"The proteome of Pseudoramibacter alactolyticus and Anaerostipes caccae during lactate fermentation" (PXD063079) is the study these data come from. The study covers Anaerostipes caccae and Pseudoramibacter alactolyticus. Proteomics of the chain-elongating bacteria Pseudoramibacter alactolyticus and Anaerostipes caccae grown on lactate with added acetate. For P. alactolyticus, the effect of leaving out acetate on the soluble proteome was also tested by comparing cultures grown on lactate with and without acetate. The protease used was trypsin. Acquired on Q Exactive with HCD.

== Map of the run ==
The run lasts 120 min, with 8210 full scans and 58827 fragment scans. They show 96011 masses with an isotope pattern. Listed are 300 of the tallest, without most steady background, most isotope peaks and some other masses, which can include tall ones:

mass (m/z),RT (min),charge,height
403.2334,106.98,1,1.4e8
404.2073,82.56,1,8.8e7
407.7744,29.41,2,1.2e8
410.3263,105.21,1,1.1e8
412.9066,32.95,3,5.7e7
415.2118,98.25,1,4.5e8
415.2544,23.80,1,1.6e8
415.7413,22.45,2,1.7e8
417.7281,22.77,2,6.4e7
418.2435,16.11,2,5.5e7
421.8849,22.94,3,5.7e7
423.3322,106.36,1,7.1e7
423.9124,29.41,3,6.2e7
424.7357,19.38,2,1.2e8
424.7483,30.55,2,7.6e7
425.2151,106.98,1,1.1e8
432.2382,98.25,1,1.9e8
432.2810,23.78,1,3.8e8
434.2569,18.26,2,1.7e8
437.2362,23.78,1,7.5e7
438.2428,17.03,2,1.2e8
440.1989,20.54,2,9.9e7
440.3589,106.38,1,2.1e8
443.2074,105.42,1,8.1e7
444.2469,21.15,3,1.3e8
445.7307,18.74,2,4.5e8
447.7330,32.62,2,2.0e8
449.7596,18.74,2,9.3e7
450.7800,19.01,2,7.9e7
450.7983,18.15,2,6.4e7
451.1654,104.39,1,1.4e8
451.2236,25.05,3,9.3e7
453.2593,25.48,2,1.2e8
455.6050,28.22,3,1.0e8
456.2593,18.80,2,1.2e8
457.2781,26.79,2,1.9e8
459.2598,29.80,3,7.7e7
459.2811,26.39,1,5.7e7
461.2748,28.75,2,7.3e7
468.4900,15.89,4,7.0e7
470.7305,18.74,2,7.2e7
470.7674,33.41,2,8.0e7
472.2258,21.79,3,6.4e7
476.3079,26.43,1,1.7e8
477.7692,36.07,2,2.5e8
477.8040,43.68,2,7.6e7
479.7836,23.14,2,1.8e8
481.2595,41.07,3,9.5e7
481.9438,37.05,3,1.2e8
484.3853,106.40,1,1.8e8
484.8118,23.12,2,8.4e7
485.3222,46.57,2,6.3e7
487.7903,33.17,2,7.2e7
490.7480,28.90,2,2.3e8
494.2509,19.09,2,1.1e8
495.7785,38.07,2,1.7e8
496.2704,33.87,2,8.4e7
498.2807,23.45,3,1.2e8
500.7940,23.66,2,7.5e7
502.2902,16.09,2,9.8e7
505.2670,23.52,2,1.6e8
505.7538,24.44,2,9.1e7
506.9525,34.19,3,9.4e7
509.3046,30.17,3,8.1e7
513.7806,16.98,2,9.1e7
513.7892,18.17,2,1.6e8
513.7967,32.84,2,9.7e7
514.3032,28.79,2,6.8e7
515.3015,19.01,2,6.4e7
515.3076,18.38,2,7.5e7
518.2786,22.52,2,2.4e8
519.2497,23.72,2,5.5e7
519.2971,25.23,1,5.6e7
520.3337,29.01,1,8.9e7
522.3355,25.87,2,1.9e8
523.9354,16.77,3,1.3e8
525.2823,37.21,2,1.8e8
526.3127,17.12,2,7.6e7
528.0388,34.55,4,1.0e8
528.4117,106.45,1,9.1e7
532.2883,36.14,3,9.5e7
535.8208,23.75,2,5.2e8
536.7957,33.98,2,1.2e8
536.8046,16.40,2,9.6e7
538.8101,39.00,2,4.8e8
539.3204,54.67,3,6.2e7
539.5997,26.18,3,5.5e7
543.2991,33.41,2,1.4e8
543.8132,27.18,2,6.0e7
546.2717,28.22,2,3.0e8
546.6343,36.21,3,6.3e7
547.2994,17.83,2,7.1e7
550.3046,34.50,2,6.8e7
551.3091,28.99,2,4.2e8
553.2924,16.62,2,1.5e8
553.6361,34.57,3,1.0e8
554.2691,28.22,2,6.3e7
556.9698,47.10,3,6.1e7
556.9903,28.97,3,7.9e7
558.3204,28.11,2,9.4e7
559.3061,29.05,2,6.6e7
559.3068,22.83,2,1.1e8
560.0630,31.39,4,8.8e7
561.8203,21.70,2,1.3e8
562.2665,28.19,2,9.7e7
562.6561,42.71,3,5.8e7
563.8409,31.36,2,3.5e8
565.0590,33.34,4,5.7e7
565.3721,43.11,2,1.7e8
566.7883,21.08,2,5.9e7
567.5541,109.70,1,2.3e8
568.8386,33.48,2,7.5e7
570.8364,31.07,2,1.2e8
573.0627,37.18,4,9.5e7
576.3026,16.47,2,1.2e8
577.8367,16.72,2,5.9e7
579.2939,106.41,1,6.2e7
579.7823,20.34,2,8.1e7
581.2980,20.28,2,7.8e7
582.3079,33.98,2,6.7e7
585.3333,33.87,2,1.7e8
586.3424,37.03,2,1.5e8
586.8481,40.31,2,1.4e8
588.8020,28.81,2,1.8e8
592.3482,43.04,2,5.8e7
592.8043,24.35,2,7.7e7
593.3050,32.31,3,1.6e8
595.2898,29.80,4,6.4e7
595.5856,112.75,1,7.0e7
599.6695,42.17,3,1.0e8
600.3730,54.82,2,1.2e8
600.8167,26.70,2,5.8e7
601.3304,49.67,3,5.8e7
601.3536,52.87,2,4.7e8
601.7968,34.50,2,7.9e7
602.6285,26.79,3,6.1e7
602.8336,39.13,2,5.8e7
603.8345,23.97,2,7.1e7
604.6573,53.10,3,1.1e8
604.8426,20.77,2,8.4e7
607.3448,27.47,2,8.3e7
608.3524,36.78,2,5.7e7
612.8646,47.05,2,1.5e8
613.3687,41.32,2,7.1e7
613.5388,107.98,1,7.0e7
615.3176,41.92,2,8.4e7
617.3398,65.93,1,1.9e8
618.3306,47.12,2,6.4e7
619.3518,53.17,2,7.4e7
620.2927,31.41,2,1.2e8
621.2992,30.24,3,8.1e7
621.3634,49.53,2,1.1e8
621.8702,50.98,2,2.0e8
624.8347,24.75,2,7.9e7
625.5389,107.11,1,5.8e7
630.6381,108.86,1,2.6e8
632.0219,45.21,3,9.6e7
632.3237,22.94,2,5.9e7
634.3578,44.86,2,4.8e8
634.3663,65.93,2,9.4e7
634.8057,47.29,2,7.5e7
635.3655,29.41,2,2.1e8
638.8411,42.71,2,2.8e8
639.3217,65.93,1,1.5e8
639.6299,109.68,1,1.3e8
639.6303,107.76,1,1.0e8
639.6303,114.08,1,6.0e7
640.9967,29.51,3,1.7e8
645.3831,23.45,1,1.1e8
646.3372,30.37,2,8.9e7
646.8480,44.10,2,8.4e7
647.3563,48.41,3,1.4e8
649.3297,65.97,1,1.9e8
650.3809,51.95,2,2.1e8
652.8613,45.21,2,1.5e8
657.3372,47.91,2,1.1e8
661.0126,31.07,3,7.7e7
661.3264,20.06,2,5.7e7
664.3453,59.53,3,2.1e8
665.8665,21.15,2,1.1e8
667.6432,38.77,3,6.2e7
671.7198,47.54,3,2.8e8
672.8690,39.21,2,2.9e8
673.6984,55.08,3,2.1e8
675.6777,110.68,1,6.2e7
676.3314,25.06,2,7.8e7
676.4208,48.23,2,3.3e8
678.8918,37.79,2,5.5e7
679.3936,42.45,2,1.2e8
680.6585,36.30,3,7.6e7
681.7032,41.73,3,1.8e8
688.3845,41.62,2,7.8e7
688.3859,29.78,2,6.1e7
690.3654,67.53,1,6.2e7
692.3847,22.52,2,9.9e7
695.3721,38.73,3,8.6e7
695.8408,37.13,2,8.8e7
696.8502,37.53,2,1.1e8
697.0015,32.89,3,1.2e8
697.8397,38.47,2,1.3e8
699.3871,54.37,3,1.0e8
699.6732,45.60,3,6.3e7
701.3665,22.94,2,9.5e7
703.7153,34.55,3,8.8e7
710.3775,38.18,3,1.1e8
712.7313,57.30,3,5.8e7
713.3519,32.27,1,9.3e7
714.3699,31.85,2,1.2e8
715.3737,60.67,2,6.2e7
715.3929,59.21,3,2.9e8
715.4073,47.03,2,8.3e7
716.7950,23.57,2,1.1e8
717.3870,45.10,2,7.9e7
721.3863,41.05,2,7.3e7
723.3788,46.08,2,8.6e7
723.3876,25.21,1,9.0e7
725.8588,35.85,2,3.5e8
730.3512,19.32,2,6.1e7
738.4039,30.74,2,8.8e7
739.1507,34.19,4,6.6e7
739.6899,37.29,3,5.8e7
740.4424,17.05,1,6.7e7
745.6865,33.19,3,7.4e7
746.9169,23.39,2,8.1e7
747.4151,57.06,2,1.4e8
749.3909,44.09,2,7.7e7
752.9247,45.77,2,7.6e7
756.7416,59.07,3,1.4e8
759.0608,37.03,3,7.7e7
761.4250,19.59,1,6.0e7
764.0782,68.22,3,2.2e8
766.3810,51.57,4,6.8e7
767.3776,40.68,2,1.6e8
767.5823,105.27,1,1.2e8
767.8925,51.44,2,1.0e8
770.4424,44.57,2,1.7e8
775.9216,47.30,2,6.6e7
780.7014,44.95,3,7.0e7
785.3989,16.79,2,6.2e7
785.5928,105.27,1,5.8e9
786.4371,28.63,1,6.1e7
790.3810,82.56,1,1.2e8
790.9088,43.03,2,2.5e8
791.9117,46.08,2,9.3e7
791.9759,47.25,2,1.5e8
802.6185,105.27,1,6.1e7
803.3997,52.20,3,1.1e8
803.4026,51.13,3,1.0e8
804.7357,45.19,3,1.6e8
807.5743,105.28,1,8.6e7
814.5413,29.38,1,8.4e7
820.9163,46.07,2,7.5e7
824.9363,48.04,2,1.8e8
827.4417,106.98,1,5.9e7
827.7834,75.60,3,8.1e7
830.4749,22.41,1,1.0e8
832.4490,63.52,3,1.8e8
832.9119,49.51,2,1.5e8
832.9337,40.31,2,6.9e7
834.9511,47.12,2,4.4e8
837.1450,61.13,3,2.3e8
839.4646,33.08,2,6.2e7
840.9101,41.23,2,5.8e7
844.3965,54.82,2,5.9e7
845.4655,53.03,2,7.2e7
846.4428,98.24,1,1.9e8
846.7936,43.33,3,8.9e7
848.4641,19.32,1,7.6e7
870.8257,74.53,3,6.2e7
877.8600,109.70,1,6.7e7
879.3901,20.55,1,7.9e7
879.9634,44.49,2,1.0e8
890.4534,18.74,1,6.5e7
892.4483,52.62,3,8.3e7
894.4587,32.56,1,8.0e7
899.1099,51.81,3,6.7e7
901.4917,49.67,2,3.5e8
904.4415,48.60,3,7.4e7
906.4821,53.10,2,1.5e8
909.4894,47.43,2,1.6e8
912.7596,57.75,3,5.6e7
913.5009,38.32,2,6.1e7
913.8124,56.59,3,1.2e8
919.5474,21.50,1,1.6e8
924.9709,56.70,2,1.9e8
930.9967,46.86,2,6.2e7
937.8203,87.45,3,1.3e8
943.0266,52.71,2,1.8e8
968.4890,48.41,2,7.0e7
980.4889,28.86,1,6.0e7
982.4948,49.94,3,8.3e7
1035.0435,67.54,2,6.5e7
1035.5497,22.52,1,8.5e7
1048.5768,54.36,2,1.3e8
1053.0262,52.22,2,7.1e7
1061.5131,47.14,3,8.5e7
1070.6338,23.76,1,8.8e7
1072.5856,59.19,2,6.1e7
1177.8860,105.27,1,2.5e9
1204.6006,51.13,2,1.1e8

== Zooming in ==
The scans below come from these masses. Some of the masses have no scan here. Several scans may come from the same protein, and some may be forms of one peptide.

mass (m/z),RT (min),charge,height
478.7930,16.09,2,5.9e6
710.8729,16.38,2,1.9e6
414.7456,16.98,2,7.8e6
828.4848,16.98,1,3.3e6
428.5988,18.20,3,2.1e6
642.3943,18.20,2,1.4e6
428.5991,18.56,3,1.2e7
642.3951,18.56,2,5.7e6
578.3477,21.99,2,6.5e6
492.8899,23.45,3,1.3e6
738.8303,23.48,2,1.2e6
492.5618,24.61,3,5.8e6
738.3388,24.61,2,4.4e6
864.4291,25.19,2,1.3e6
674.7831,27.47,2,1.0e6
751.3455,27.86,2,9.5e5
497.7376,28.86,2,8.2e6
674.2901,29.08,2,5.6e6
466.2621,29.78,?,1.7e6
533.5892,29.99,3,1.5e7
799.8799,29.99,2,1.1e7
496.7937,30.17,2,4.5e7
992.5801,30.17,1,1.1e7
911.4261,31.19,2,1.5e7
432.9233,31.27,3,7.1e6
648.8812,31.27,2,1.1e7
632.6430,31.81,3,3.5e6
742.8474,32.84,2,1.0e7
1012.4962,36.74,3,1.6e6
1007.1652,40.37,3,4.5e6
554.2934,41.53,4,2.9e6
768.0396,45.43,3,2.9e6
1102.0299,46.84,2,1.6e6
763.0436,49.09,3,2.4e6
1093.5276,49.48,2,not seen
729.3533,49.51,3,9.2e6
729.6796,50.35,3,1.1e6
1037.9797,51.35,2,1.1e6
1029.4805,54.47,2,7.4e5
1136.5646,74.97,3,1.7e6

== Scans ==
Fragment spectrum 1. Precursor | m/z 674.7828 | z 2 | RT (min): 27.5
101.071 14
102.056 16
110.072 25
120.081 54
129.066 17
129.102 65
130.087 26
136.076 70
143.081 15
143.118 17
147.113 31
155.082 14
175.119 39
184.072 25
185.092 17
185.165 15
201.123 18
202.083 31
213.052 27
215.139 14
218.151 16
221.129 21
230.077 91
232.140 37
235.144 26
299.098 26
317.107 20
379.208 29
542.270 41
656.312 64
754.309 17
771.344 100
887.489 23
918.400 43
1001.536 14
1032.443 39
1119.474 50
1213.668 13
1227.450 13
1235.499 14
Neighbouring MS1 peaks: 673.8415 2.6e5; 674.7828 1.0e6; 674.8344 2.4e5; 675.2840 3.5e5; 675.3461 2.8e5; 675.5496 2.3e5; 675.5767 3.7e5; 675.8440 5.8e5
Peptide: NDSNFN(deam)NYFGR
Conf.: 90%
Also possible: NDSNFNN(deam)YFGR 5%
Protein: Basic membrane protein (ANACAC_00400, B0MA26, Anaerostipes caccae)
Annotation for the leading candidate: {"771.344": "y6", "230.077": "b2", "136.076": "imm(Y)", "656.312": "y5", "120.081": "imm(F)", "1119.474": "y9", "918.400": "y7", "542.270": "y4", "1032.443": "y8", "175.119": "y1", "232.140": "y2", "202.083": "a2", "379.208": "y3", "213.052": "b2-NH3", "299.098": "b3-H2O", "317.107": "b3", "754.309": "y6-NH3"}

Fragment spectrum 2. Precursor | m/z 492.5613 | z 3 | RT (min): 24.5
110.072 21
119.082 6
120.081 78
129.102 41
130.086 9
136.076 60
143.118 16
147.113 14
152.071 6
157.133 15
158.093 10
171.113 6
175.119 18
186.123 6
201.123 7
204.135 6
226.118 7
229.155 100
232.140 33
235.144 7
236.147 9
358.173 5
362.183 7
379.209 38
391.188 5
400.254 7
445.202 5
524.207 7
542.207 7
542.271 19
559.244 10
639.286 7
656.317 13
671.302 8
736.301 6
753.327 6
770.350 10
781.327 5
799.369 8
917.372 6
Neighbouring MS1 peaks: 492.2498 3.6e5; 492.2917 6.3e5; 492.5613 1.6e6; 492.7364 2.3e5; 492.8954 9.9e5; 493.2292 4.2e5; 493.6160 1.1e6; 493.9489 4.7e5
Against scan 1, the neutral mass is about 127.11 Da heavier. Recurring here: that scan's y1, y2, y3, y4 and y5.
Peptide: KNDSNFNNYFGR
Conf.: 99%
Protein: Basic membrane protein (ANACAC_00400, B0MA26, Anaerostipes caccae)
Annotation: {"120.081": "imm(F)", "136.076": "imm(Y)", "379.209": "y3", "232.140": "y2", "542.271": "y4", "175.119": "y1", "656.317": "y5", "559.244": "b5", "158.093": "y1-NH3", "770.350": "y6", "226.118": "b2-NH3", "362.183": "y3-NH3", "639.286": "y5-NH3", "753.327": "y6-NH3", "917.372": "b8-NH3", "445.202": "b4", "358.173": "b3"}

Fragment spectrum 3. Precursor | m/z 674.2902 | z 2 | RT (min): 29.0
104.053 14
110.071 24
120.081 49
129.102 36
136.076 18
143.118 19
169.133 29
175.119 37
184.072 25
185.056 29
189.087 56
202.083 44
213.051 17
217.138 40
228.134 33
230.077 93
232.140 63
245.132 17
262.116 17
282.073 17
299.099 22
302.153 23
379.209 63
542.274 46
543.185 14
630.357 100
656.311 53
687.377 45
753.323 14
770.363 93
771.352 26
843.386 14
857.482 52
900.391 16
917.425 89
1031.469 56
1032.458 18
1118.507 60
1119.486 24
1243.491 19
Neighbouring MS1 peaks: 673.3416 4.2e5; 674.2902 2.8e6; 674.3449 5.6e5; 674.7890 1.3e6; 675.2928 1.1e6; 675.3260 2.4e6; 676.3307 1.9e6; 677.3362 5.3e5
Compared with scan 1, this peptide measures about 0.99 Da lighter. The peaks in common include that scan's b2, y1, y2, y3, y4 and y5. Shifted by that mass: that scan's y6 to 770.363, y7 to 917.425, y8 to 1031.469, y9 to 1118.507.
Peptide: NDSNFNNYFGR
Conf.: 99%
Protein: Basic membrane protein (ANACAC_00400, B0MA26, Anaerostipes caccae)
Annotation: {"230.077": "b2", "770.363": "y6", "917.425": "y7", "232.140": "y2", "379.209": "y3", "1118.507": "y9", "1031.469": "y8", "656.311": "y5", "120.081": "imm(F)", "542.274": "y4", "202.083": "a2", "175.119": "y1", "299.099": "b3-H2O", "136.076": "imm(Y)", "262.116": "int. NF", "213.051": "b2-NH3", "900.391": "y7-NH3", "753.323": "y6-NH3"}

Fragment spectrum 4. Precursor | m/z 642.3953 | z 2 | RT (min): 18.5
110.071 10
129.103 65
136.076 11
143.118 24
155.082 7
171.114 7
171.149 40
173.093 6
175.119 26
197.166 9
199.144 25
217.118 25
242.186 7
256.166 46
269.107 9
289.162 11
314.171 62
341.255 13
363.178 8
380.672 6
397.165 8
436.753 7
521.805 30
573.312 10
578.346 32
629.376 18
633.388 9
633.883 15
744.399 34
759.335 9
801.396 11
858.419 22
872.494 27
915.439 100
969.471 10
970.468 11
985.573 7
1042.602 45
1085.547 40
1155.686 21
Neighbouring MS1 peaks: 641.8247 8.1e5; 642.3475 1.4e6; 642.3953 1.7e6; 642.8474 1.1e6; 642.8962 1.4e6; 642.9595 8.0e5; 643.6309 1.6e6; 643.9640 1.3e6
Peptide: KLGLKDNQIVR
Conf.: 99%
Protein: Basic membrane protein (ANACAC_00400, B0MA26, Anaerostipes caccae)
Annotation: {"1042.602": "y9", "744.399": "y6", "578.346": "y10^2", "521.805": "y9^2", "872.494": "y7", "175.119": "y1", "1155.686": "y10", "629.376": "y5", "633.883": "p-NH3^2", "633.388": "p-H2O^2", "242.186": "b2", "985.573": "y8", "436.753": "y7^2"}

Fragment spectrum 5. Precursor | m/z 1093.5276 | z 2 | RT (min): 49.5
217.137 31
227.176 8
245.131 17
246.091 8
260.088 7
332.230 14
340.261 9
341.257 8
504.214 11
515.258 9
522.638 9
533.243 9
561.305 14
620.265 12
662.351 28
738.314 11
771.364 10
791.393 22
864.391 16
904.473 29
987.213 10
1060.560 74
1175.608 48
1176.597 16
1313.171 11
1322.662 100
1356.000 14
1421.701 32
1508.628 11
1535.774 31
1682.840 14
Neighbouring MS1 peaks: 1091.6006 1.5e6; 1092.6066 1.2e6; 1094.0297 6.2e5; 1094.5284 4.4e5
Peptide: MLSGDFNVFDGVIETNDGKK
Conf.: 99%
Protein: Basic membrane protein (ANACAC_00400, B0MA26, Anaerostipes caccae)
Annotation: {"1322.662": "y12", "1060.560": "y10", "1175.608": "y11", "1421.701": "y13", "1535.774": "y14", "217.137": "a2", "904.473": "y8", "662.351": "y6", "791.393": "y7", "245.131": "b2", "864.391": "b8", "1682.840": "y15", "561.305": "y5", "332.230": "y3", "504.214": "b5", "260.088": "int. SGD"}

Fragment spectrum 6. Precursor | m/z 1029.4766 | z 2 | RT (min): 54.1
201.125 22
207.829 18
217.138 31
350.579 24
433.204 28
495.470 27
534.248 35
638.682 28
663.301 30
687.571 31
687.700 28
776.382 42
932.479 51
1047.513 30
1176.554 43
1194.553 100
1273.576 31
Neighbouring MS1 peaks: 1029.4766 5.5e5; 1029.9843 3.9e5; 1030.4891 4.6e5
Relative to scan 5, the neutral mass is about 128.10 Da lighter. Moved by the same mass: scan 5's y5 to 433.204 (y4 here), y6 to 534.248 (y5 here), y7 to 663.301 (y6 here), y8 to 776.382 (y7 here), y10 to 932.479 (y9 here).
Peptide: MLSGDFNVFDGVIETNDGK
Conf.: 90%
Protein: Basic membrane protein (ANACAC_00400, B0MA26, Anaerostipes caccae)
Annotation: {"1194.553": "y11", "932.479": "y9", "1176.554": "y11-H2O", "776.382": "y7", "534.248": "y5", "217.138": "a2", "663.301": "y6", "1047.513": "y10", "433.204": "y4", "201.125": "int. LS"}

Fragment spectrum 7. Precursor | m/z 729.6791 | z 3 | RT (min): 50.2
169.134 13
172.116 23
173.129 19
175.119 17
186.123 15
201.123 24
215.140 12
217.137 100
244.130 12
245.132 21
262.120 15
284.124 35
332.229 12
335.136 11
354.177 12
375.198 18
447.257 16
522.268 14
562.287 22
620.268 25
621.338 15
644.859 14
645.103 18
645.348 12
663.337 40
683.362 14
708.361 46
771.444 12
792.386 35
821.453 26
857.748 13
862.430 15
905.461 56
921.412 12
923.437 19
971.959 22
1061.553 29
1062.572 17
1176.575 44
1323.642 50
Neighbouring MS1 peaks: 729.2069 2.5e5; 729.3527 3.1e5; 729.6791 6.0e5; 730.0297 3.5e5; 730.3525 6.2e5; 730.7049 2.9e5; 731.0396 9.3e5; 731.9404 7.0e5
Relative to scan 5, the neutral mass is about 0.97 Da heavier. The peaks in common include scan 5's b2 and y3. Shifted by that mass: that scan's y5 to 562.287, y6 to 663.337, y7 to 792.386, y8 to 905.461, y10 to 1061.553.
Peptide: MLSGDFNVFDGVIETN(deam)DGKK
Conf.: 99%
Protein: Basic membrane protein (ANACAC_00400, B0MA26, Anaerostipes caccae)
Annotation: {"217.137": "a2", "905.461": "y8", "1323.642": "y12", "1176.575": "y11", "663.337": "y6", "792.386": "y7", "1061.553": "y10", "201.123": "int. LS", "971.959": "y18^2", "562.287": "y5", "245.132": "b2", "173.129": "int. LS-CO", "447.257": "y4", "186.123": "int. GK", "262.120": "int. FN", "522.268": "y10-H2O^2", "332.229": "y3"}

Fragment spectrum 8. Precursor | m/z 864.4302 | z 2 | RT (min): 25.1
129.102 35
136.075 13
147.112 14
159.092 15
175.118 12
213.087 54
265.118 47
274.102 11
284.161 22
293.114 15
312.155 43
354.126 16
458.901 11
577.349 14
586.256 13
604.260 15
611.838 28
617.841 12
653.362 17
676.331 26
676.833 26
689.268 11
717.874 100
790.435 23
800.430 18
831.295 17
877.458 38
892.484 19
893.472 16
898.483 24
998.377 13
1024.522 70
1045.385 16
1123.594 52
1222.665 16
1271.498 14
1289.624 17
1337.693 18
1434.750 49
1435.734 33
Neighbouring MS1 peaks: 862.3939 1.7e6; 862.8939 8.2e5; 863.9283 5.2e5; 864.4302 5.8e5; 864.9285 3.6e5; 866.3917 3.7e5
Peptide: EYPDVVFSHGTGYKK via the M+1 peak
Conf.: 99%
Protein: Basic membrane protein (ANACAC_00400, B0MA26, Anaerostipes caccae)
Annotation: {"717.874": "y13^2", "1024.522": "y9", "213.087": "int. PD", "1123.594": "y10", "1434.750": "y13", "265.118": "a2", "312.155": "int. PDV", "877.458": "y8", "129.102": "y1-H2O", "611.838": "y11^2", "790.435": "y7", "1337.693": "y12", "653.362": "y6", "1222.665": "y11", "293.114": "b2", "604.260": "b5", "147.112": "y1", "136.075": "imm(Y)", "586.256": "b5-H2O"}

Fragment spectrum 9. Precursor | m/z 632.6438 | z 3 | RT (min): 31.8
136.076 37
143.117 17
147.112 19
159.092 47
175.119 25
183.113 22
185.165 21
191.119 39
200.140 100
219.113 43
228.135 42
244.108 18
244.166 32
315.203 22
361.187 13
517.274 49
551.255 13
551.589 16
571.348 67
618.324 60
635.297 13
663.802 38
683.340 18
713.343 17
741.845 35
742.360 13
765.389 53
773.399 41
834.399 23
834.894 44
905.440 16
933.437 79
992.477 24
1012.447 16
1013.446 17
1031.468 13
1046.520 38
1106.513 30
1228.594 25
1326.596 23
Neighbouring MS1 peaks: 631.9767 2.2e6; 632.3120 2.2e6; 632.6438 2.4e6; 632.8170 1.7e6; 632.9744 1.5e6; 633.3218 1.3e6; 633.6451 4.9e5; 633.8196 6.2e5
Peptide: AGVWGVGYNSDMTKDAPK
Conf.: 90%
Protein: Basic membrane protein (ANACAC_00400, B0MA26, Anaerostipes caccae)
Annotation: {"200.140": "a3", "159.092": "imm(W)", "834.894": "y15^2", "228.135": "b3", "773.399": "y7-NH3", "663.802": "y12^2", "136.076": "imm(Y)", "741.845": "y14^2", "244.166": "y2", "1106.513": "y10", "992.477": "y9", "1326.596": "y12", "315.203": "y3", "147.112": "y1", "244.108": "int. WG", "713.343": "y13^2", "905.440": "y8", "635.297": "y11^2"}

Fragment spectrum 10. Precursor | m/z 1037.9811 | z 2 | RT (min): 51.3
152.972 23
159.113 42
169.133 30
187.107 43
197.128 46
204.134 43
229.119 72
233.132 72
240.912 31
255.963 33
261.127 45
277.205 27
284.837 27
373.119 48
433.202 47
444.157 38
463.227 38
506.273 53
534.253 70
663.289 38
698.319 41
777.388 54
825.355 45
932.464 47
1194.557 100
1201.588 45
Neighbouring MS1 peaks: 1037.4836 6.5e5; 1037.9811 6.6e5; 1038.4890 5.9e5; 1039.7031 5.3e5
Peptide: M(ox)LSGDFNVFDGVIETNDGK via the M+1 peak
Conf.: 90%
Protein: Basic membrane protein (ANACAC_00400, B0MA26, Anaerostipes caccae)
Annotation: {"1194.557": "y11", "233.132": "a2", "534.253": "y5", "433.202": "y4", "932.464": "y9", "197.128": "b2-CH4SO", "261.127": "b2", "187.107": "y2-NH3", "204.134": "y2", "663.289": "y6"}

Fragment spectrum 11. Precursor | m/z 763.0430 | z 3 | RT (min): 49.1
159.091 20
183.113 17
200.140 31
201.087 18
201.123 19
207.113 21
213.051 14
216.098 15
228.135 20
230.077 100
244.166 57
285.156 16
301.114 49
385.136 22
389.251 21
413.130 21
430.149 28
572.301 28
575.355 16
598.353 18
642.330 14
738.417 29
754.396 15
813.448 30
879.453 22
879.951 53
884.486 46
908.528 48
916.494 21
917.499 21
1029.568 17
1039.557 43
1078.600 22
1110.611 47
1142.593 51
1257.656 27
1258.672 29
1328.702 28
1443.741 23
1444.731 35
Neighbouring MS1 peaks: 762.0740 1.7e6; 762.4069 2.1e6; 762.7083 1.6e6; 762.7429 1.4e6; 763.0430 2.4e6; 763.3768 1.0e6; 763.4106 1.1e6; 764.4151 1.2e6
Peptide: DNAEVTGGVDAFAMGIYSVNKK via the M+1 peak
Conf.: 99%
Protein: Basic membrane protein (ANACAC_00400, B0MA26, Anaerostipes caccae)
Annotation: {"230.077": "b2", "879.951": "y17^2 13C", "301.114": "b3", "908.528": "y8", "1110.611": "y10", "1039.557": "y9", "738.417": "y6", "430.149": "b4", "1328.702": "y12", "1257.656": "y11", "1443.741": "y13", "879.453": "y17^2", "413.130": "b4-NH3", "389.251": "y3", "201.123": "int. VT", "201.087": "int. AE", "183.113": "int. VT-H2O", "575.355": "y5", "216.098": "int. TGG", "213.051": "b2-NH3"}

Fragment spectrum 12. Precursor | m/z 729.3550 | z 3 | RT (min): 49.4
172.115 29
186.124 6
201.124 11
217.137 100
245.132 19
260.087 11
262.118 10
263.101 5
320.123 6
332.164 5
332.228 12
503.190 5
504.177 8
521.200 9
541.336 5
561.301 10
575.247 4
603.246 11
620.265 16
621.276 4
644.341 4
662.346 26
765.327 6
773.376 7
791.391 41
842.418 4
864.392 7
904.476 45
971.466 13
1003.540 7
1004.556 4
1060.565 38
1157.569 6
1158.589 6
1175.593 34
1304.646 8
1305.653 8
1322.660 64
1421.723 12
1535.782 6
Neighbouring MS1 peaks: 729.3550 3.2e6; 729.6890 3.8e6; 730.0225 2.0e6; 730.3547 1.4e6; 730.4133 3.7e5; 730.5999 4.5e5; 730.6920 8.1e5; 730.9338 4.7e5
Same neutral mass as scan 5, at another charge and at about the same time. The peaks in common include scan 5's y6, y7, y8, y10, y11, y12, y13 and y14.
Peptide: MLSGDFNVFDGVIETNDGKK
Conf.: 99%
Protein: Basic membrane protein (ANACAC_00400, B0MA26, Anaerostipes caccae)
Annotation: {"217.137": "a2", "1322.660": "y12", "904.476": "y8", "791.391": "y7", "1060.565": "y10", "1175.593": "y11", "662.346": "y6", "245.132": "b2", "971.466": "y18^2", "332.228": "y3", "1421.723": "y13", "260.087": "int. SGD", "201.124": "int. LS", "561.301": "y5", "262.118": "int. FN", "1305.653": "y12-H2O 13C", "1304.646": "y12-H2O", "773.376": "y7-H2O", "1003.540": "y9", "864.392": "b8", "765.327": "b7", "1157.569": "y11-H2O", "1535.782": "y14", "186.124": "int. GK", "320.123": "int. GDF", "263.101": "int. DF", "332.164": "b3", "644.341": "y6-H2O"}

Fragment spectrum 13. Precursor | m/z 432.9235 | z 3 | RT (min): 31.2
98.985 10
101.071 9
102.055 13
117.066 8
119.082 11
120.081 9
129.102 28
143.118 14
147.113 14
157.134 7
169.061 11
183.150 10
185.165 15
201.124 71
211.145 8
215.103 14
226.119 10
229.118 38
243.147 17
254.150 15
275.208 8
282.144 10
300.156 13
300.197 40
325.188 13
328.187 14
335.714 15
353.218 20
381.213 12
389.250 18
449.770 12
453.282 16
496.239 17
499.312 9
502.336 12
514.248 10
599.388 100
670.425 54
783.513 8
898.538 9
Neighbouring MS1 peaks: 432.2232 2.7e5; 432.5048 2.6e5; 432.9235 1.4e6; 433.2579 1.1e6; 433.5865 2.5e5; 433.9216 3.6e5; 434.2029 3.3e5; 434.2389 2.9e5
Peptide: EGLVDIAPLNKK
Conf.: 99%
Protein: Basic membrane protein (ANACAC_00400, B0MA26, Anaerostipes caccae)
Annotation: {"599.388": "y5", "201.124": "int. DI-CO", "670.425": "y6", "300.197": "y5^2", "229.118": "int. DI", "129.102": "y1-H2O", "389.250": "y3", "496.239": "b5-H2O", "243.147": "int. NK", "453.282": "int. PLNK", "335.714": "y6^2", "147.113": "y1", "215.103": "int. VD", "328.187": "int. LVD", "300.156": "b3", "102.055": "a1", "325.188": "int. PLN", "449.770": "y8^2", "502.336": "y4", "381.213": "b4-H2O", "169.061": "b2-H2O", "183.150": "int. PL-CO", "514.248": "b5", "282.144": "b3-H2O", "898.538": "y8", "499.312": "y9^2", "275.208": "y2", "783.513": "y7", "211.145": "int. PL"}

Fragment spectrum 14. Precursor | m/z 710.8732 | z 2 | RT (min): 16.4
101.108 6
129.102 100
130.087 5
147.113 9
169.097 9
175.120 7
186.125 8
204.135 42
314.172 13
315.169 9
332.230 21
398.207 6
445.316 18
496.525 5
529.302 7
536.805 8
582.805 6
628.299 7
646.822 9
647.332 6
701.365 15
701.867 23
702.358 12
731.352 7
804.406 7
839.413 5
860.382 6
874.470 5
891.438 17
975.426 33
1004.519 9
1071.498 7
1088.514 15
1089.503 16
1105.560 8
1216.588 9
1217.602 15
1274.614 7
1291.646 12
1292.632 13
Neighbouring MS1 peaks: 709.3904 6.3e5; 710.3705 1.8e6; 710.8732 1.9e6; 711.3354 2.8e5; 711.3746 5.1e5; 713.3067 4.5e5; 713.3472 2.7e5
Peptide: KGETLSDEDIKGK via the M+1 peak
Conf.: 99%
Protein: Basic membrane protein (ANACAC_00400, B0MA26, Anaerostipes caccae)
Annotation: {"129.102": "y1-H2O", "204.135": "y2", "975.426": "b9", "701.867": "p-NH3^2", "332.230": "y3", "445.316": "y4", "891.438": "y8", "1088.514": "b10", "1217.602": "y11-NH3", "701.365": "p-H2O^2", "1291.646": "y12", "169.097": "b2-NH3", "1216.588": "b11", "147.113": "y1", "1004.519": "y9", "315.169": "b3", "1105.560": "y10", "186.125": "b2", "804.406": "y7", "628.299": "b12-H2O^2", "529.302": "b5", "731.352": "b7", "1274.614": "y12-NH3", "1071.498": "b10-NH3", "860.382": "b8", "101.108": "a1", "398.207": "b4-H2O", "130.087": "y1-NH3"}

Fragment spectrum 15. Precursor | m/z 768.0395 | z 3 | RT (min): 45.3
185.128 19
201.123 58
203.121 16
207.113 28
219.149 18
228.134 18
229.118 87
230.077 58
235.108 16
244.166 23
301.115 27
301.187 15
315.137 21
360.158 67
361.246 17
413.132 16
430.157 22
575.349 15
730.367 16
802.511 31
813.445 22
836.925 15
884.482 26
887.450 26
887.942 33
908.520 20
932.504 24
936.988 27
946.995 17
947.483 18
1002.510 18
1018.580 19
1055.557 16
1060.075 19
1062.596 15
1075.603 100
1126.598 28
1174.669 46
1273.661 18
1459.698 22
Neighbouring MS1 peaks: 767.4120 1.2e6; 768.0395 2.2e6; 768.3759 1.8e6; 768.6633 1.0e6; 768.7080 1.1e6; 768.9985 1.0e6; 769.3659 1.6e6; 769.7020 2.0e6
Peptide: DNAEVTGGVDAFAM(ox)GIYSVNKK
Conf.: 99%
Protein: Basic membrane protein (ANACAC_00400, B0MA26, Anaerostipes caccae)
Annotation: {"230.077": "b2", "1126.598": "y10", "936.988": "y18^2", "301.115": "b3", "887.450": "y17^2", "430.157": "b4", "908.520": "y8", "1273.661": "y11", "413.132": "b4-NH3", "1055.557": "y9", "730.367": "y13^2", "575.349": "y5", "1062.596": "y10-CH4SO", "836.925": "y16^2"}
Likely co-fragmented peptide: DLMVGSEGTLGIITK (2+, m/z 767.42): b2 229.118, b3 360.158, y3 361.246, y10 1018.580, y11 1075.603, y12 1174.669

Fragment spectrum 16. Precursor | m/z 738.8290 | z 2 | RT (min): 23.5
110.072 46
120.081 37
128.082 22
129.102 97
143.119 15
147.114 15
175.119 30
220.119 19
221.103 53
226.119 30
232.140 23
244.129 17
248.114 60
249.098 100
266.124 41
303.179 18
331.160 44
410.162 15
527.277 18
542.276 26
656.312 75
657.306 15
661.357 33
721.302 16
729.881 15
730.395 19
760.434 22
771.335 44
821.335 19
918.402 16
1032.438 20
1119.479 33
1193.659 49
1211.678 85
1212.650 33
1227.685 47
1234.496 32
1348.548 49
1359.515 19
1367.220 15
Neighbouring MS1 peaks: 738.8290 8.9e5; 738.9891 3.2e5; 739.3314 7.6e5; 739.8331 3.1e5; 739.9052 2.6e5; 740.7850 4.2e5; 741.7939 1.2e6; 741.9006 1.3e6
Against scan 2, this peptide measures about 0.98 Da heavier. The peaks in common include scan 2's y1, y2, y4 and y5. Moved by the same mass: that scan's y6 to 771.335.
Peptide: KNDSNFN(deam)NYFGR
Conf.: 98%
Protein: Basic membrane protein (ANACAC_00400, B0MA26, Anaerostipes caccae)
Annotation: {"656.312": "y5", "1348.548": "y11", "771.335": "y6", "120.081": "imm(F)", "1119.479": "y9", "1234.496": "y10", "226.119": "b2-NH3", "175.119": "y1", "542.276": "y4", "232.140": "y2", "1032.438": "y8", "821.335": "b7", "918.402": "y7"}

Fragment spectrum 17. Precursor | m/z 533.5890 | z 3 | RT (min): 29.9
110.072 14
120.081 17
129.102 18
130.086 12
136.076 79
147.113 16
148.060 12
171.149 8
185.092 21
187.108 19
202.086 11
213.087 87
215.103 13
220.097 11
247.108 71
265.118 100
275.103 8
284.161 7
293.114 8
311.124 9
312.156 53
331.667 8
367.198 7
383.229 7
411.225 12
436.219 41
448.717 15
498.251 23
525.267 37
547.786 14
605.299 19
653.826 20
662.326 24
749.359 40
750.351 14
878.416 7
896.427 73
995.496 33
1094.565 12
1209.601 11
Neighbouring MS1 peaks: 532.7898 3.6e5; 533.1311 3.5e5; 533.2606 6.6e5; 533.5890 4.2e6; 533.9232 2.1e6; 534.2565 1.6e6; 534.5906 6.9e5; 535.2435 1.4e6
Peptide: EYPDVVFSHGTGYK
Conf.: 99%
Protein: Basic membrane protein (ANACAC_00400, B0MA26, Anaerostipes caccae)
Annotation: {"265.118": "a2", "213.087": "int. PD", "136.076": "imm(Y)", "896.427": "y8", "312.156": "int. PDV", "436.219": "y12^3", "749.359": "y7", "525.267": "y5", "995.496": "y9", "662.326": "y6", "498.251": "y9^2", "185.092": "int. PD-CO", "653.826": "y12^2", "187.108": "int. DV-CO", "605.299": "y11^2", "129.102": "y1-H2O", "120.081": "imm(F)", "147.113": "y1", "448.717": "y8^2", "547.786": "y10^2", "110.072": "imm(H)", "215.103": "int. DV", "130.086": "y1-NH3", "1094.565": "y10", "411.225": "int. PDVV", "1209.601": "y11", "293.114": "b2", "331.667": "y6^2", "275.103": "b2-H2O", "367.198": "y3", "878.416": "y8-H2O"}

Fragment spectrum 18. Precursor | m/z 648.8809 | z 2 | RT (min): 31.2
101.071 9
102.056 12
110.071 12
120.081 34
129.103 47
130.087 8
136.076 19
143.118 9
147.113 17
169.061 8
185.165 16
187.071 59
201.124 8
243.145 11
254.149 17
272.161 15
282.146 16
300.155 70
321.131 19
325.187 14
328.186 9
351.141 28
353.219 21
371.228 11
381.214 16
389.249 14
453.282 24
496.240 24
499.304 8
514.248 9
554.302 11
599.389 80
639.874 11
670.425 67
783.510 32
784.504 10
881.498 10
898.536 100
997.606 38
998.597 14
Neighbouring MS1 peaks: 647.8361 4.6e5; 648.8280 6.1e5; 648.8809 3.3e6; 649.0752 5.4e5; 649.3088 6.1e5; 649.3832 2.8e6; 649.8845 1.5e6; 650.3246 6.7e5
The same neutral mass as scan 13, at another charge and at about the same time. Recurring here: that scan's b5, y1, y3, y5, y6, y7, y8 and y9^2.
Peptide: EGLVDIAPLNKK
Conf.: 99%
Protein: Basic membrane protein (ANACAC_00400, B0MA26, Anaerostipes caccae)
Annotation: {"898.536": "y8", "599.389": "y5", "300.155": "b3", "670.425": "y6", "187.071": "b2", "129.103": "y1-H2O", "997.606": "y9", "783.510": "y7", "453.282": "int. PLNK", "496.240": "b5-H2O", "147.113": "y1", "381.214": "b4-H2O", "282.146": "b3-H2O", "272.161": "a3", "325.187": "int. PLN", "389.249": "y3", "102.056": "a1", "639.874": "p-H2O^2", "243.145": "int. NK", "328.186": "int. LVD", "514.248": "b5", "499.304": "y9^2", "130.087": "y1-NH3", "169.061": "b2-H2O"}

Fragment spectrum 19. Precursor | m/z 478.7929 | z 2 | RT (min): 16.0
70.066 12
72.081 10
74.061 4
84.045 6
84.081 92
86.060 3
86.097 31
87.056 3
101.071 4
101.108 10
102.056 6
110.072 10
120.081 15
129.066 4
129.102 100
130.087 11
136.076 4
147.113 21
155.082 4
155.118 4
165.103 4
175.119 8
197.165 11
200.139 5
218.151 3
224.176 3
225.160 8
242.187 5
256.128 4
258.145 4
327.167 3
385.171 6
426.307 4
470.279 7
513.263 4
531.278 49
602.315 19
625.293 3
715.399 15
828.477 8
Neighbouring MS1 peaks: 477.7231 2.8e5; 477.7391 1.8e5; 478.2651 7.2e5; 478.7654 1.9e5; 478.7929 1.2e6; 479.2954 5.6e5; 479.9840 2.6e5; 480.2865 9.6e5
Peptide: KLIAPGTEK
Conf.: 99%
Protein: Basic membrane protein (ANACAC_00400, B0MA26, Anaerostipes caccae)
Annotation: {"129.102": "y1-H2O", "84.081": "imm(K-NH3)", "531.278": "y5", "86.097": "imm(L/I)", "147.113": "y1", "602.315": "y6", "715.399": "y7", "70.066": "imm(P)", "130.087": "y1-NH3", "101.108": "a1", "828.477": "y8", "225.160": "b2-NH3", "470.279": "p-NH3^2", "102.056": "imm(E)", "385.171": "int. PGTE", "84.045": "imm(E-H2O)", "242.187": "b2", "155.082": "int. PG", "258.145": "y2-H2O", "74.061": "imm(T)", "513.263": "y5-H2O", "426.307": "b4", "256.128": "int. PGT", "327.167": "int. APGT", "224.176": "b2-H2O"}

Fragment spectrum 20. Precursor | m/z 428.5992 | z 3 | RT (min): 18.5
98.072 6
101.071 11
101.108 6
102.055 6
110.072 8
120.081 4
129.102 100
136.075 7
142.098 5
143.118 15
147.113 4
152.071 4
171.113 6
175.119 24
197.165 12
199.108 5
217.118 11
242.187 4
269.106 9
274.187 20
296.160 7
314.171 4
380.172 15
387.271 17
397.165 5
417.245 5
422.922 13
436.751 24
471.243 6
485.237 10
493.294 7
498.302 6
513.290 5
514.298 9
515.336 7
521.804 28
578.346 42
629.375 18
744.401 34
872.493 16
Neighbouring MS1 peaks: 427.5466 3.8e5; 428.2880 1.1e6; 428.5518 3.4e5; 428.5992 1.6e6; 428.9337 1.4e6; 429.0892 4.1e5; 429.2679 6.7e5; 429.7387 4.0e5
Same neutral mass as scan 4, in a different charge state and at about the same time. Shared peaks include scan 4's b2, y1, y5, y6, y7, y7^2, y9^2 and y10^2.
Peptide: KLGLKDNQIVR
Conf.: 99%
Protein: Basic membrane protein (ANACAC_00400, B0MA26, Anaerostipes caccae)
Annotation: {"578.346": "y10^2", "744.401": "y6", "521.804": "y9^2", "436.751": "y7^2", "175.119": "y1", "274.187": "y2", "629.375": "y5", "387.271": "y3", "872.493": "y7", "143.118": "int. LG-CO", "422.922": "p-NH3^3", "101.071": "imm(Q)", "515.336": "y4", "493.294": "y8^2", "101.108": "a1", "171.113": "int. LG", "498.302": "y4-NH3", "513.290": "y9-NH3^2", "242.187": "b2"}

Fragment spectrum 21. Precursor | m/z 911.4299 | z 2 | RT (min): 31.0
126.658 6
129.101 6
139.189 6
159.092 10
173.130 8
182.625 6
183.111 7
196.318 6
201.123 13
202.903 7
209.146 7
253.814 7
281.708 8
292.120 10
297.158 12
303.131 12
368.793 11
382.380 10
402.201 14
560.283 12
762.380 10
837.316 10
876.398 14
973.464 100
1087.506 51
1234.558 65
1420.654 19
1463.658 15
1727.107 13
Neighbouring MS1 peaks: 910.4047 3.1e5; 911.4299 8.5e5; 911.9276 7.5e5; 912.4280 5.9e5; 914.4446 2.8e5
Peptide: VTNSWFNPNEETNAAK
Conf.: 90%
Protein: Basic membrane protein (ANACAC_00400, B0MA26, Anaerostipes caccae)
Annotation: {"973.464": "y9", "1234.558": "y11", "1087.506": "y10", "1420.654": "y12", "402.201": "b4", "876.398": "y8", "201.123": "b2", "303.131": "int. TNS", "297.158": "b3-H2O", "159.092": "imm(W)", "173.130": "a2", "183.111": "b2-H2O", "129.101": "y1-H2O"}

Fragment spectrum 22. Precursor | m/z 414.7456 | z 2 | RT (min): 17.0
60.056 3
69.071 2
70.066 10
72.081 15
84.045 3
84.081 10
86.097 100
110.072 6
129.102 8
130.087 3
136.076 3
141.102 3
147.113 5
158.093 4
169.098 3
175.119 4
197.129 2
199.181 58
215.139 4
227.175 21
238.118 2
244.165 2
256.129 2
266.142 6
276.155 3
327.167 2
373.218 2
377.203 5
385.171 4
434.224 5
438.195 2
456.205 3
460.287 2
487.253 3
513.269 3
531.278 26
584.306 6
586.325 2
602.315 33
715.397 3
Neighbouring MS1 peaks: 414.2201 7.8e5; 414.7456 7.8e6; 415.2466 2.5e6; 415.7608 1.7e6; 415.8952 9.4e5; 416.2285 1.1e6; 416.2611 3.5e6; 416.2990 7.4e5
Compared with scan 19, the neutral mass is about 128.09 Da lighter. Shared peaks include scan 19's y1, y5, y6 and y7.
Peptide: LIAPGTEK
Conf.: 99%
Protein: Basic membrane protein (ANACAC_00400, B0MA26, Anaerostipes caccae)
Annotation: {"86.097": "imm(L/I)", "199.181": "a2", "602.315": "y6", "531.278": "y5", "227.175": "b2", "70.066": "imm(P)", "84.081": "imm(K-NH3)", "129.102": "y1-H2O", "584.306": "y6-H2O", "266.142": "y5^2", "147.113": "y1", "377.203": "y3", "434.224": "y4", "385.171": "int. PGTE", "513.269": "y5-H2O", "141.102": "int. AP-CO", "276.155": "y2", "715.397": "y7", "84.045": "imm(E-H2O)", "130.087": "y1-NH3", "169.098": "int. AP", "256.129": "int. PGT", "238.118": "int. PGT-H2O", "327.167": "int. APGT"}

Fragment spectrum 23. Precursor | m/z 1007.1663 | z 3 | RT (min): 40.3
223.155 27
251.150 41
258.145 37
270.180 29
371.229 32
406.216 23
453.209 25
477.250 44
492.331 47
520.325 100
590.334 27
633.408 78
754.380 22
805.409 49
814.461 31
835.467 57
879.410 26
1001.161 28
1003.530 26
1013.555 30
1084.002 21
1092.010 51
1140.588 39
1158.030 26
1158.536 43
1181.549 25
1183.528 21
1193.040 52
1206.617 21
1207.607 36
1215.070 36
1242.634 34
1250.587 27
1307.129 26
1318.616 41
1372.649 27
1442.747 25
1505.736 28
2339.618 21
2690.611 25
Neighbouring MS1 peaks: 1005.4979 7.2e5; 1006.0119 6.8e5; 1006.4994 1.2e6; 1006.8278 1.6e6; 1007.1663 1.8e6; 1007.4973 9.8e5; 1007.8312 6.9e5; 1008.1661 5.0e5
Peptide: IGVIHISDPSEGSGYTYTHDQGIIAMQK via the M+2 peak
Conf.: 90%
Protein: Basic membrane protein (ANACAC_00400, B0MA26, Anaerostipes caccae)
Annotation: {"520.325": "b5", "633.408": "b6", "835.467": "b8", "1193.040": "y22^2", "1092.010": "y20^2", "492.331": "a5", "477.250": "y4", "1158.536": "b22^2 13C", "251.150": "int. IH", "1140.588": "y10", "258.145": "y2-NH3", "270.180": "b3", "1505.736": "y13", "590.334": "y5", "223.155": "int. IH-CO", "1003.530": "y9", "1158.030": "b22^2", "453.209": "int. HISD", "406.216": "y3"}

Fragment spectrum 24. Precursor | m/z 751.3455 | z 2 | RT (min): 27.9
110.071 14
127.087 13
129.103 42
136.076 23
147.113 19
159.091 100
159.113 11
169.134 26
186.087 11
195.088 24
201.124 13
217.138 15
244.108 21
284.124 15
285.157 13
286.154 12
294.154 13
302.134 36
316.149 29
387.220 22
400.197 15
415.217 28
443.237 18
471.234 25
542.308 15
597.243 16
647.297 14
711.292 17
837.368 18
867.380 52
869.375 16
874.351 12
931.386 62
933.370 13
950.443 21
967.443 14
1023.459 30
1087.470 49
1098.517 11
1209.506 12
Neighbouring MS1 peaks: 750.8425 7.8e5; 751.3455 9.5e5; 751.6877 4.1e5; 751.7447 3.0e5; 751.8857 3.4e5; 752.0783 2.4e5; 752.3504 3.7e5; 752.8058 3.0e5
Peptide: AGVWGVGYNSDM(ox)TK via the M+1 peak
Conf.: 99%
Protein: Basic membrane protein (ANACAC_00400, B0MA26, Anaerostipes caccae)
Annotation: {"159.091": "imm(W)", "931.386": "y8", "867.380": "y8-CH4SO", "1087.470": "y10", "129.103": "y1-H2O", "471.234": "b5", "136.076": "imm(Y)", "147.113": "y1", "443.237": "a5", "711.292": "y6", "597.243": "y5", "400.197": "int. GVWG", "647.297": "y6-CH4SO", "874.351": "y7"}

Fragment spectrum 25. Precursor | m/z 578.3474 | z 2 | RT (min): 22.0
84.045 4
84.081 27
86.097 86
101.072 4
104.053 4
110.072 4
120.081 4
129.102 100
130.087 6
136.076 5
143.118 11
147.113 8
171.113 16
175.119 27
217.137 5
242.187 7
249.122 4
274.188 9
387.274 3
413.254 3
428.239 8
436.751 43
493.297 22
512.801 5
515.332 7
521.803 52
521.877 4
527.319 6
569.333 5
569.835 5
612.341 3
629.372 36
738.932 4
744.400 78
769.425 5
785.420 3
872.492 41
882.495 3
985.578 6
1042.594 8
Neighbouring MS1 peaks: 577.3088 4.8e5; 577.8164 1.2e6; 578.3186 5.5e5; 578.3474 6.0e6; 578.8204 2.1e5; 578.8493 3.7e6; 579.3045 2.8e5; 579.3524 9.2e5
Against scan 20, this peptide measures about 128.10 Da lighter. The peaks in common include scan 20's y3, y4, y5, y6, y7, y7^2, y8^2 and y9^2.
Peptide: LGLKDNQIVR
Conf.: 99%
Protein: Basic membrane protein (ANACAC_00400, B0MA26, Anaerostipes caccae)
Annotation: {"86.097": "imm(L/I)", "744.400": "y6", "521.803": "y9^2", "436.751": "y7^2", "872.492": "y7", "629.372": "y5", "84.081": "imm(K-NH3)", "175.119": "y1", "493.297": "y8^2", "171.113": "b2", "143.118": "a2", "274.188": "y2", "1042.594": "y9", "428.239": "y7-NH3^2", "515.332": "y4", "242.187": "int. LK", "527.319": "b5", "985.578": "y8", "569.835": "p-NH3^2", "512.801": "y9-H2O^2", "569.333": "p-H2O^2", "769.425": "b7", "84.045": "imm(Q-NH3)", "101.072": "imm(Q)", "882.495": "b8", "612.341": "y5-NH3", "387.274": "y3"}

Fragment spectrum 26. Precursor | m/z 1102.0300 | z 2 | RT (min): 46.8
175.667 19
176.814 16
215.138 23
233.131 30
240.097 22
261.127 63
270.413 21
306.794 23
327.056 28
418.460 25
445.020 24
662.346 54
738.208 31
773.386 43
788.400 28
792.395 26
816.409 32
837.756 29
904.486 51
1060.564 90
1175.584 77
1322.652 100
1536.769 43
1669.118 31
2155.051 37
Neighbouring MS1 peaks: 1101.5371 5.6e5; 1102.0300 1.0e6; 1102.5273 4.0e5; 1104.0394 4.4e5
Peptide: M(ox)LSGDFNVFDGVIETNDGKK via the M+1 peak
Conf.: 90%
Protein: Basic membrane protein (ANACAC_00400, B0MA26, Anaerostipes caccae)
Annotation: {"1322.652": "y12", "1060.564": "y10", "1175.584": "y11", "261.127": "b2", "662.346": "y6", "904.486": "y8", "773.386": "y7-H2O", "233.131": "a2"}

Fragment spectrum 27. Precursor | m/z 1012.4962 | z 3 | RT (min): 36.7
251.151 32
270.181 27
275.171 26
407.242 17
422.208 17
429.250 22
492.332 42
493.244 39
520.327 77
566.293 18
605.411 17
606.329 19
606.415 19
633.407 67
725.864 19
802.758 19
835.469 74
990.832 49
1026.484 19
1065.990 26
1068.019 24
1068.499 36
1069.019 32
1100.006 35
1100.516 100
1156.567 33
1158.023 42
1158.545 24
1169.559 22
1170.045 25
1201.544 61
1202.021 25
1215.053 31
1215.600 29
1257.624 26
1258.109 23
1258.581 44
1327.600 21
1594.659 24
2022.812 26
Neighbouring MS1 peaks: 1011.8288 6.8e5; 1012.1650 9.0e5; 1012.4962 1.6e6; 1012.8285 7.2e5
Peptide: IGVIHISDPSEGSGYTYTHDQGIIAM(ox)QK via the M+2 peak
Conf.: 90%
Protein: Basic membrane protein (ANACAC_00400, B0MA26, Anaerostipes caccae)
Annotation: {"1100.516": "y20^2 13C", "520.327": "b5", "835.469": "b8", "633.407": "b6", "492.332": "a5", "1158.023": "b22^2", "493.244": "y4", "1100.006": "y20^2", "1156.567": "y10", "270.181": "b3", "275.171": "y2", "1257.624": "y11", "606.415": "a6 13C", "606.329": "y5", "422.208": "y3", "407.242": "int. GVIH", "605.411": "a6"}

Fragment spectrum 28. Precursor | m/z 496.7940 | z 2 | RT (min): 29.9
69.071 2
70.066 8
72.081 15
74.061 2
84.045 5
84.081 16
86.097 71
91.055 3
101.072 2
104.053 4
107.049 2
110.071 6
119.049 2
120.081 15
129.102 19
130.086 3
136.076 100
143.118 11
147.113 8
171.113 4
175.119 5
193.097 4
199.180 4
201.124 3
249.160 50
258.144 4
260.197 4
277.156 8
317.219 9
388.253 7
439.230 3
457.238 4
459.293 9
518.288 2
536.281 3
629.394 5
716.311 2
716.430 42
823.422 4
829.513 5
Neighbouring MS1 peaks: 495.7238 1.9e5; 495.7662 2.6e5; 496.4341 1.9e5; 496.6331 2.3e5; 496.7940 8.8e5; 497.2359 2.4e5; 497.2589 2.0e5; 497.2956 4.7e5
Peptide: YLSGIAAGLK
Conf.: 99%
Protein: Basic membrane protein (ANACAC_00400, B0MA26, Anaerostipes caccae)
Annotation: {"136.076": "imm(Y)", "86.097": "imm(L/I)", "249.160": "a2", "716.430": "y8", "129.102": "y1-H2O", "84.081": "imm(K-NH3)", "143.118": "int. GI-CO", "317.219": "y3", "459.293": "y5", "147.113": "y1", "277.156": "b2", "388.253": "y4", "829.513": "y9", "629.394": "y7", "171.113": "int. GI", "260.197": "y2", "258.144": "int. LSG", "201.124": "int. LS", "130.086": "y1-NH3"}

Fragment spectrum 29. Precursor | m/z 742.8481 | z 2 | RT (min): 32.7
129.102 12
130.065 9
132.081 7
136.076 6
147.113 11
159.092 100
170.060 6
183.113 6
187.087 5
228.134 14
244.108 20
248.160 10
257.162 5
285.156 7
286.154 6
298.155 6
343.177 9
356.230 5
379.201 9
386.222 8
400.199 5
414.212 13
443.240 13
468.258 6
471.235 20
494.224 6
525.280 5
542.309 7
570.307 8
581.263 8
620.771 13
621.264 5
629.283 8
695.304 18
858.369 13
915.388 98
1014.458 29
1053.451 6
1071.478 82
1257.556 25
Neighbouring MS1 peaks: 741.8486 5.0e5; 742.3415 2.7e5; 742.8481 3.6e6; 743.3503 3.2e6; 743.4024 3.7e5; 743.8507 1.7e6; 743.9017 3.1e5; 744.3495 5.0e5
Against scan 9, the neutral mass is about 411.23 Da lighter. Recurring here: scan 9's b3 and y1. Moved by the same mass, divided by the ion's charge: that scan's y8 to 494.224 (y4 here), y9 to 581.263 (y5 here), y12 to 915.388 (y8 here), y15^2 to 629.283 (y11^2 here).
Peptide: AGVWGVGYNSDMTK
Conf.: 99%
Protein: Basic membrane protein (ANACAC_00400, B0MA26, Anaerostipes caccae)
Annotation: {"159.092": "imm(W)", "915.388": "y8", "1071.478": "y10", "1014.458": "y9", "1257.556": "y11", "244.108": "int. WG", "471.235": "b5", "695.304": "y6", "228.134": "b3", "620.771": "y11-NH3^2", "443.240": "a5", "858.369": "y7", "414.212": "b4", "129.102": "y1-H2O", "147.113": "y1", "248.160": "y2", "343.177": "int. GVW", "379.201": "y3", "581.263": "y5", "386.222": "a4", "570.307": "b6", "629.283": "y11^2", "542.309": "a6", "136.076": "imm(Y)", "494.224": "y4", "286.154": "int. VW", "400.199": "int. GVWG"}

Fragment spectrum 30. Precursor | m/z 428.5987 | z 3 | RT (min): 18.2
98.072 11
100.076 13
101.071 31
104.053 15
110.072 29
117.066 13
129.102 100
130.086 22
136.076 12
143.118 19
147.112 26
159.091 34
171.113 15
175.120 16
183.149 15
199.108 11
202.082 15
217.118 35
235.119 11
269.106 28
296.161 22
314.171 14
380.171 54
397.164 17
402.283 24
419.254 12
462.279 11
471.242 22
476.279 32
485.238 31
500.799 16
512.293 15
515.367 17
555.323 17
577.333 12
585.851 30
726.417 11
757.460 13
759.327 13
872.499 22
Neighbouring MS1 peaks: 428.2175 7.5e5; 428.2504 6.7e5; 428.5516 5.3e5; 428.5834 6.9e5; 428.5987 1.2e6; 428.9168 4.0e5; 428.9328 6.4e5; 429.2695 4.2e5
Relative to scan 25, this peptide measures about 128.09 Da heavier. Recurring here: scan 25's b2. Shifted by that mass, divided by the ion's charge: that scan's y2 to 402.283 (y3 here), y3 to 515.367 (y4 here), y6 to 872.499 (y7 here), y7^2 to 500.799 (y8^2 here), y9^2 to 585.851 (y10^2 here).
Peptide: LGLKDNQIVRK
Conf.: 99%
Protein: Basic membrane protein (ANACAC_00400, B0MA26, Anaerostipes caccae)
Annotation: {"129.102": "y1-H2O", "101.071": "imm(Q)", "585.851": "y10^2", "147.112": "y1", "402.283": "y3", "130.086": "y1-NH3", "872.499": "y7", "143.118": "a2", "515.367": "y4", "500.799": "y8^2", "171.113": "b2", "577.333": "y10-NH3^2"}

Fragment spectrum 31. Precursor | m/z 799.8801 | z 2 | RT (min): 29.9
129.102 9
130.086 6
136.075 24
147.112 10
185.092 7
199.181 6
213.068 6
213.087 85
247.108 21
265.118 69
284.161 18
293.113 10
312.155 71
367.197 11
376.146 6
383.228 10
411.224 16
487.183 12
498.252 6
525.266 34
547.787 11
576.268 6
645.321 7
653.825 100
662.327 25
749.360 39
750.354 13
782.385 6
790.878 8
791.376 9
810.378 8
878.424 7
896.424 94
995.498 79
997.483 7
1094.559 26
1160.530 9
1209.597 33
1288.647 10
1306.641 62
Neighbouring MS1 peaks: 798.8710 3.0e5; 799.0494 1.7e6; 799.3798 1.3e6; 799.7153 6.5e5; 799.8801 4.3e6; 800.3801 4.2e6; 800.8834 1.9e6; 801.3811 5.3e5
The same neutral mass as scan 17, in a different charge state and at about the same time. Shared peaks include scan 17's y7, y8, y9, y9^2, y10, y10^2, y11 and y12^2.
Peptide: EYPDVVFSHGTGYK
Conf.: 99%
Protein: Basic membrane protein (ANACAC_00400, B0MA26, Anaerostipes caccae)
Annotation: {"653.825": "y12^2", "896.424": "y8", "213.087": "int. PD", "995.498": "y9", "312.155": "int. PDV", "265.118": "a2", "1306.641": "y12", "749.360": "y7", "525.266": "y5", "1209.597": "y11", "1094.559": "y10", "662.327": "y6", "136.075": "imm(Y)", "411.224": "int. PDVV", "487.183": "b4-H2O", "367.197": "y3", "547.787": "y10^2", "293.113": "b2", "1288.647": "y12-H2O", "147.112": "y1", "129.102": "y1-H2O", "791.376": "p-NH3^2", "790.878": "p-H2O^2", "185.092": "int. PD-CO", "878.424": "y8-H2O", "645.321": "y12-NH3^2", "498.252": "y9^2", "130.086": "y1-NH3"}

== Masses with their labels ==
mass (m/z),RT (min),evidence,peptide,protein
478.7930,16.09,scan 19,KLIAPGTEK,Basic membrane protein (B0MA26)
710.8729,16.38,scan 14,KGETLSDEDIKGK via the M+1 peak,Basic membrane protein (B0MA26)
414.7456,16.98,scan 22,LIAPGTEK,Basic membrane protein (B0MA26)
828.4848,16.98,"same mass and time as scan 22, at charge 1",LIAPGTEK,Basic membrane protein (B0MA26)
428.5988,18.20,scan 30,LGLKDNQIVRK,Basic membrane protein (B0MA26)
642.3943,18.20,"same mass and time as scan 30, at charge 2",LGLKDNQIVRK,Basic membrane protein (B0MA26)
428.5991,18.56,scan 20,KLGLKDNQIVR,Basic membrane protein (B0MA26)
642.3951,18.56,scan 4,KLGLKDNQIVR,Basic membrane protein (B0MA26)
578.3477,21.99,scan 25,LGLKDNQIVR,Basic membrane protein (B0MA26)
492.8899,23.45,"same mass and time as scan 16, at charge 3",KNDSNFN(deam)NYFGR,Basic membrane protein (B0MA26)
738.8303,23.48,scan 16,KNDSNFN(deam)NYFGR,Basic membrane protein (B0MA26)
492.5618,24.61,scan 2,KNDSNFNNYFGR,Basic membrane protein (B0MA26)
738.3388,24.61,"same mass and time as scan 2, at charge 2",KNDSNFNNYFGR,Basic membrane protein (B0MA26)
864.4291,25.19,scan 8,EYPDVVFSHGTGYKK via the M+1 peak,Basic membrane protein (B0MA26)
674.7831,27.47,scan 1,NDSNFN(deam)NYFGR (site uncertain),Basic membrane protein (B0MA26)
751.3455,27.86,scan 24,AGVWGVGYNSDM(ox)TK via the M+1 peak,Basic membrane protein (B0MA26)
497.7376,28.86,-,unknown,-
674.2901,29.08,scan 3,NDSNFNNYFGR,Basic membrane protein (B0MA26)
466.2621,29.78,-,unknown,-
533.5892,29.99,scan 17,EYPDVVFSHGTGYK,Basic membrane protein (B0MA26)
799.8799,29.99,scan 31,EYPDVVFSHGTGYK,Basic membrane protein (B0MA26)
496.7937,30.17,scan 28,YLSGIAAGLK,Basic membrane protein (B0MA26)
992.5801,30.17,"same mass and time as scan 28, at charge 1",YLSGIAAGLK,Basic membrane protein (B0MA26)
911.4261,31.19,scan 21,VTNSWFNPNEETNAAK,Basic membrane protein (B0MA26)
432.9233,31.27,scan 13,EGLVDIAPLNKK,Basic membrane protein (B0MA26)
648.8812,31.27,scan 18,EGLVDIAPLNKK,Basic membrane protein (B0MA26)
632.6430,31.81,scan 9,AGVWGVGYNSDMTKDAPK,Basic membrane protein (B0MA26)
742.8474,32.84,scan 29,AGVWGVGYNSDMTK,Basic membrane protein (B0MA26)
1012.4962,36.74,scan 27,IGVIHISDPSEGSGYTYTHDQGIIAM(ox)QK via the M+2 peak,Basic membrane protein (B0MA26)
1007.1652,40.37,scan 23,IGVIHISDPSEGSGYTYTHDQGIIAMQK via the M+2 peak,Basic membrane protein (B0MA26)
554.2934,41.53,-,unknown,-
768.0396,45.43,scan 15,DNAEVTGGVDAFAM(ox)GIYSVNKK,Basic membrane protein (B0MA26)
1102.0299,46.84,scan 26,M(ox)LSGDFNVFDGVIETNDGKK via the M+1 peak,Basic membrane protein (B0MA26)
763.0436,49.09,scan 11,DNAEVTGGVDAFAMGIYSVNKK via the M+1 peak,Basic membrane protein (B0MA26)
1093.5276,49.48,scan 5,MLSGDFNVFDGVIETNDGKK,Basic membrane protein (B0MA26)
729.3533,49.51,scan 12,MLSGDFNVFDGVIETNDGKK,Basic membrane protein (B0MA26)
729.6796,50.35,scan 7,MLSGDFNVFDGVIETN(deam)DGKK,Basic membrane protein (B0MA26)
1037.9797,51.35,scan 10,M(ox)LSGDFNVFDGVIETNDGK via the M+1 peak,Basic membrane protein (B0MA26)
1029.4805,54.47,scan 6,MLSGDFNVFDGVIETNDGK,Basic membrane protein (B0MA26)
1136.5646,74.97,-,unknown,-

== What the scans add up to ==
- Scans 1, 2, 3, 4, 5, 6, 7, 8, 9, 10, 11, 12, 13, 14, 15, 16, 17, 18, 19, 20, 21, 22, 23, 24, 25, 26, 27, 28, 29, 30 and 31: 19 peptides of Basic membrane protein (ANACAC_00400, B0MA26, Anaerostipes caccae). These scans cover residues 86-125, 168-193, 199-208, 223-244, 251-266, 292-309, 346-365, 374-393 and 397-409 of its 420 residues.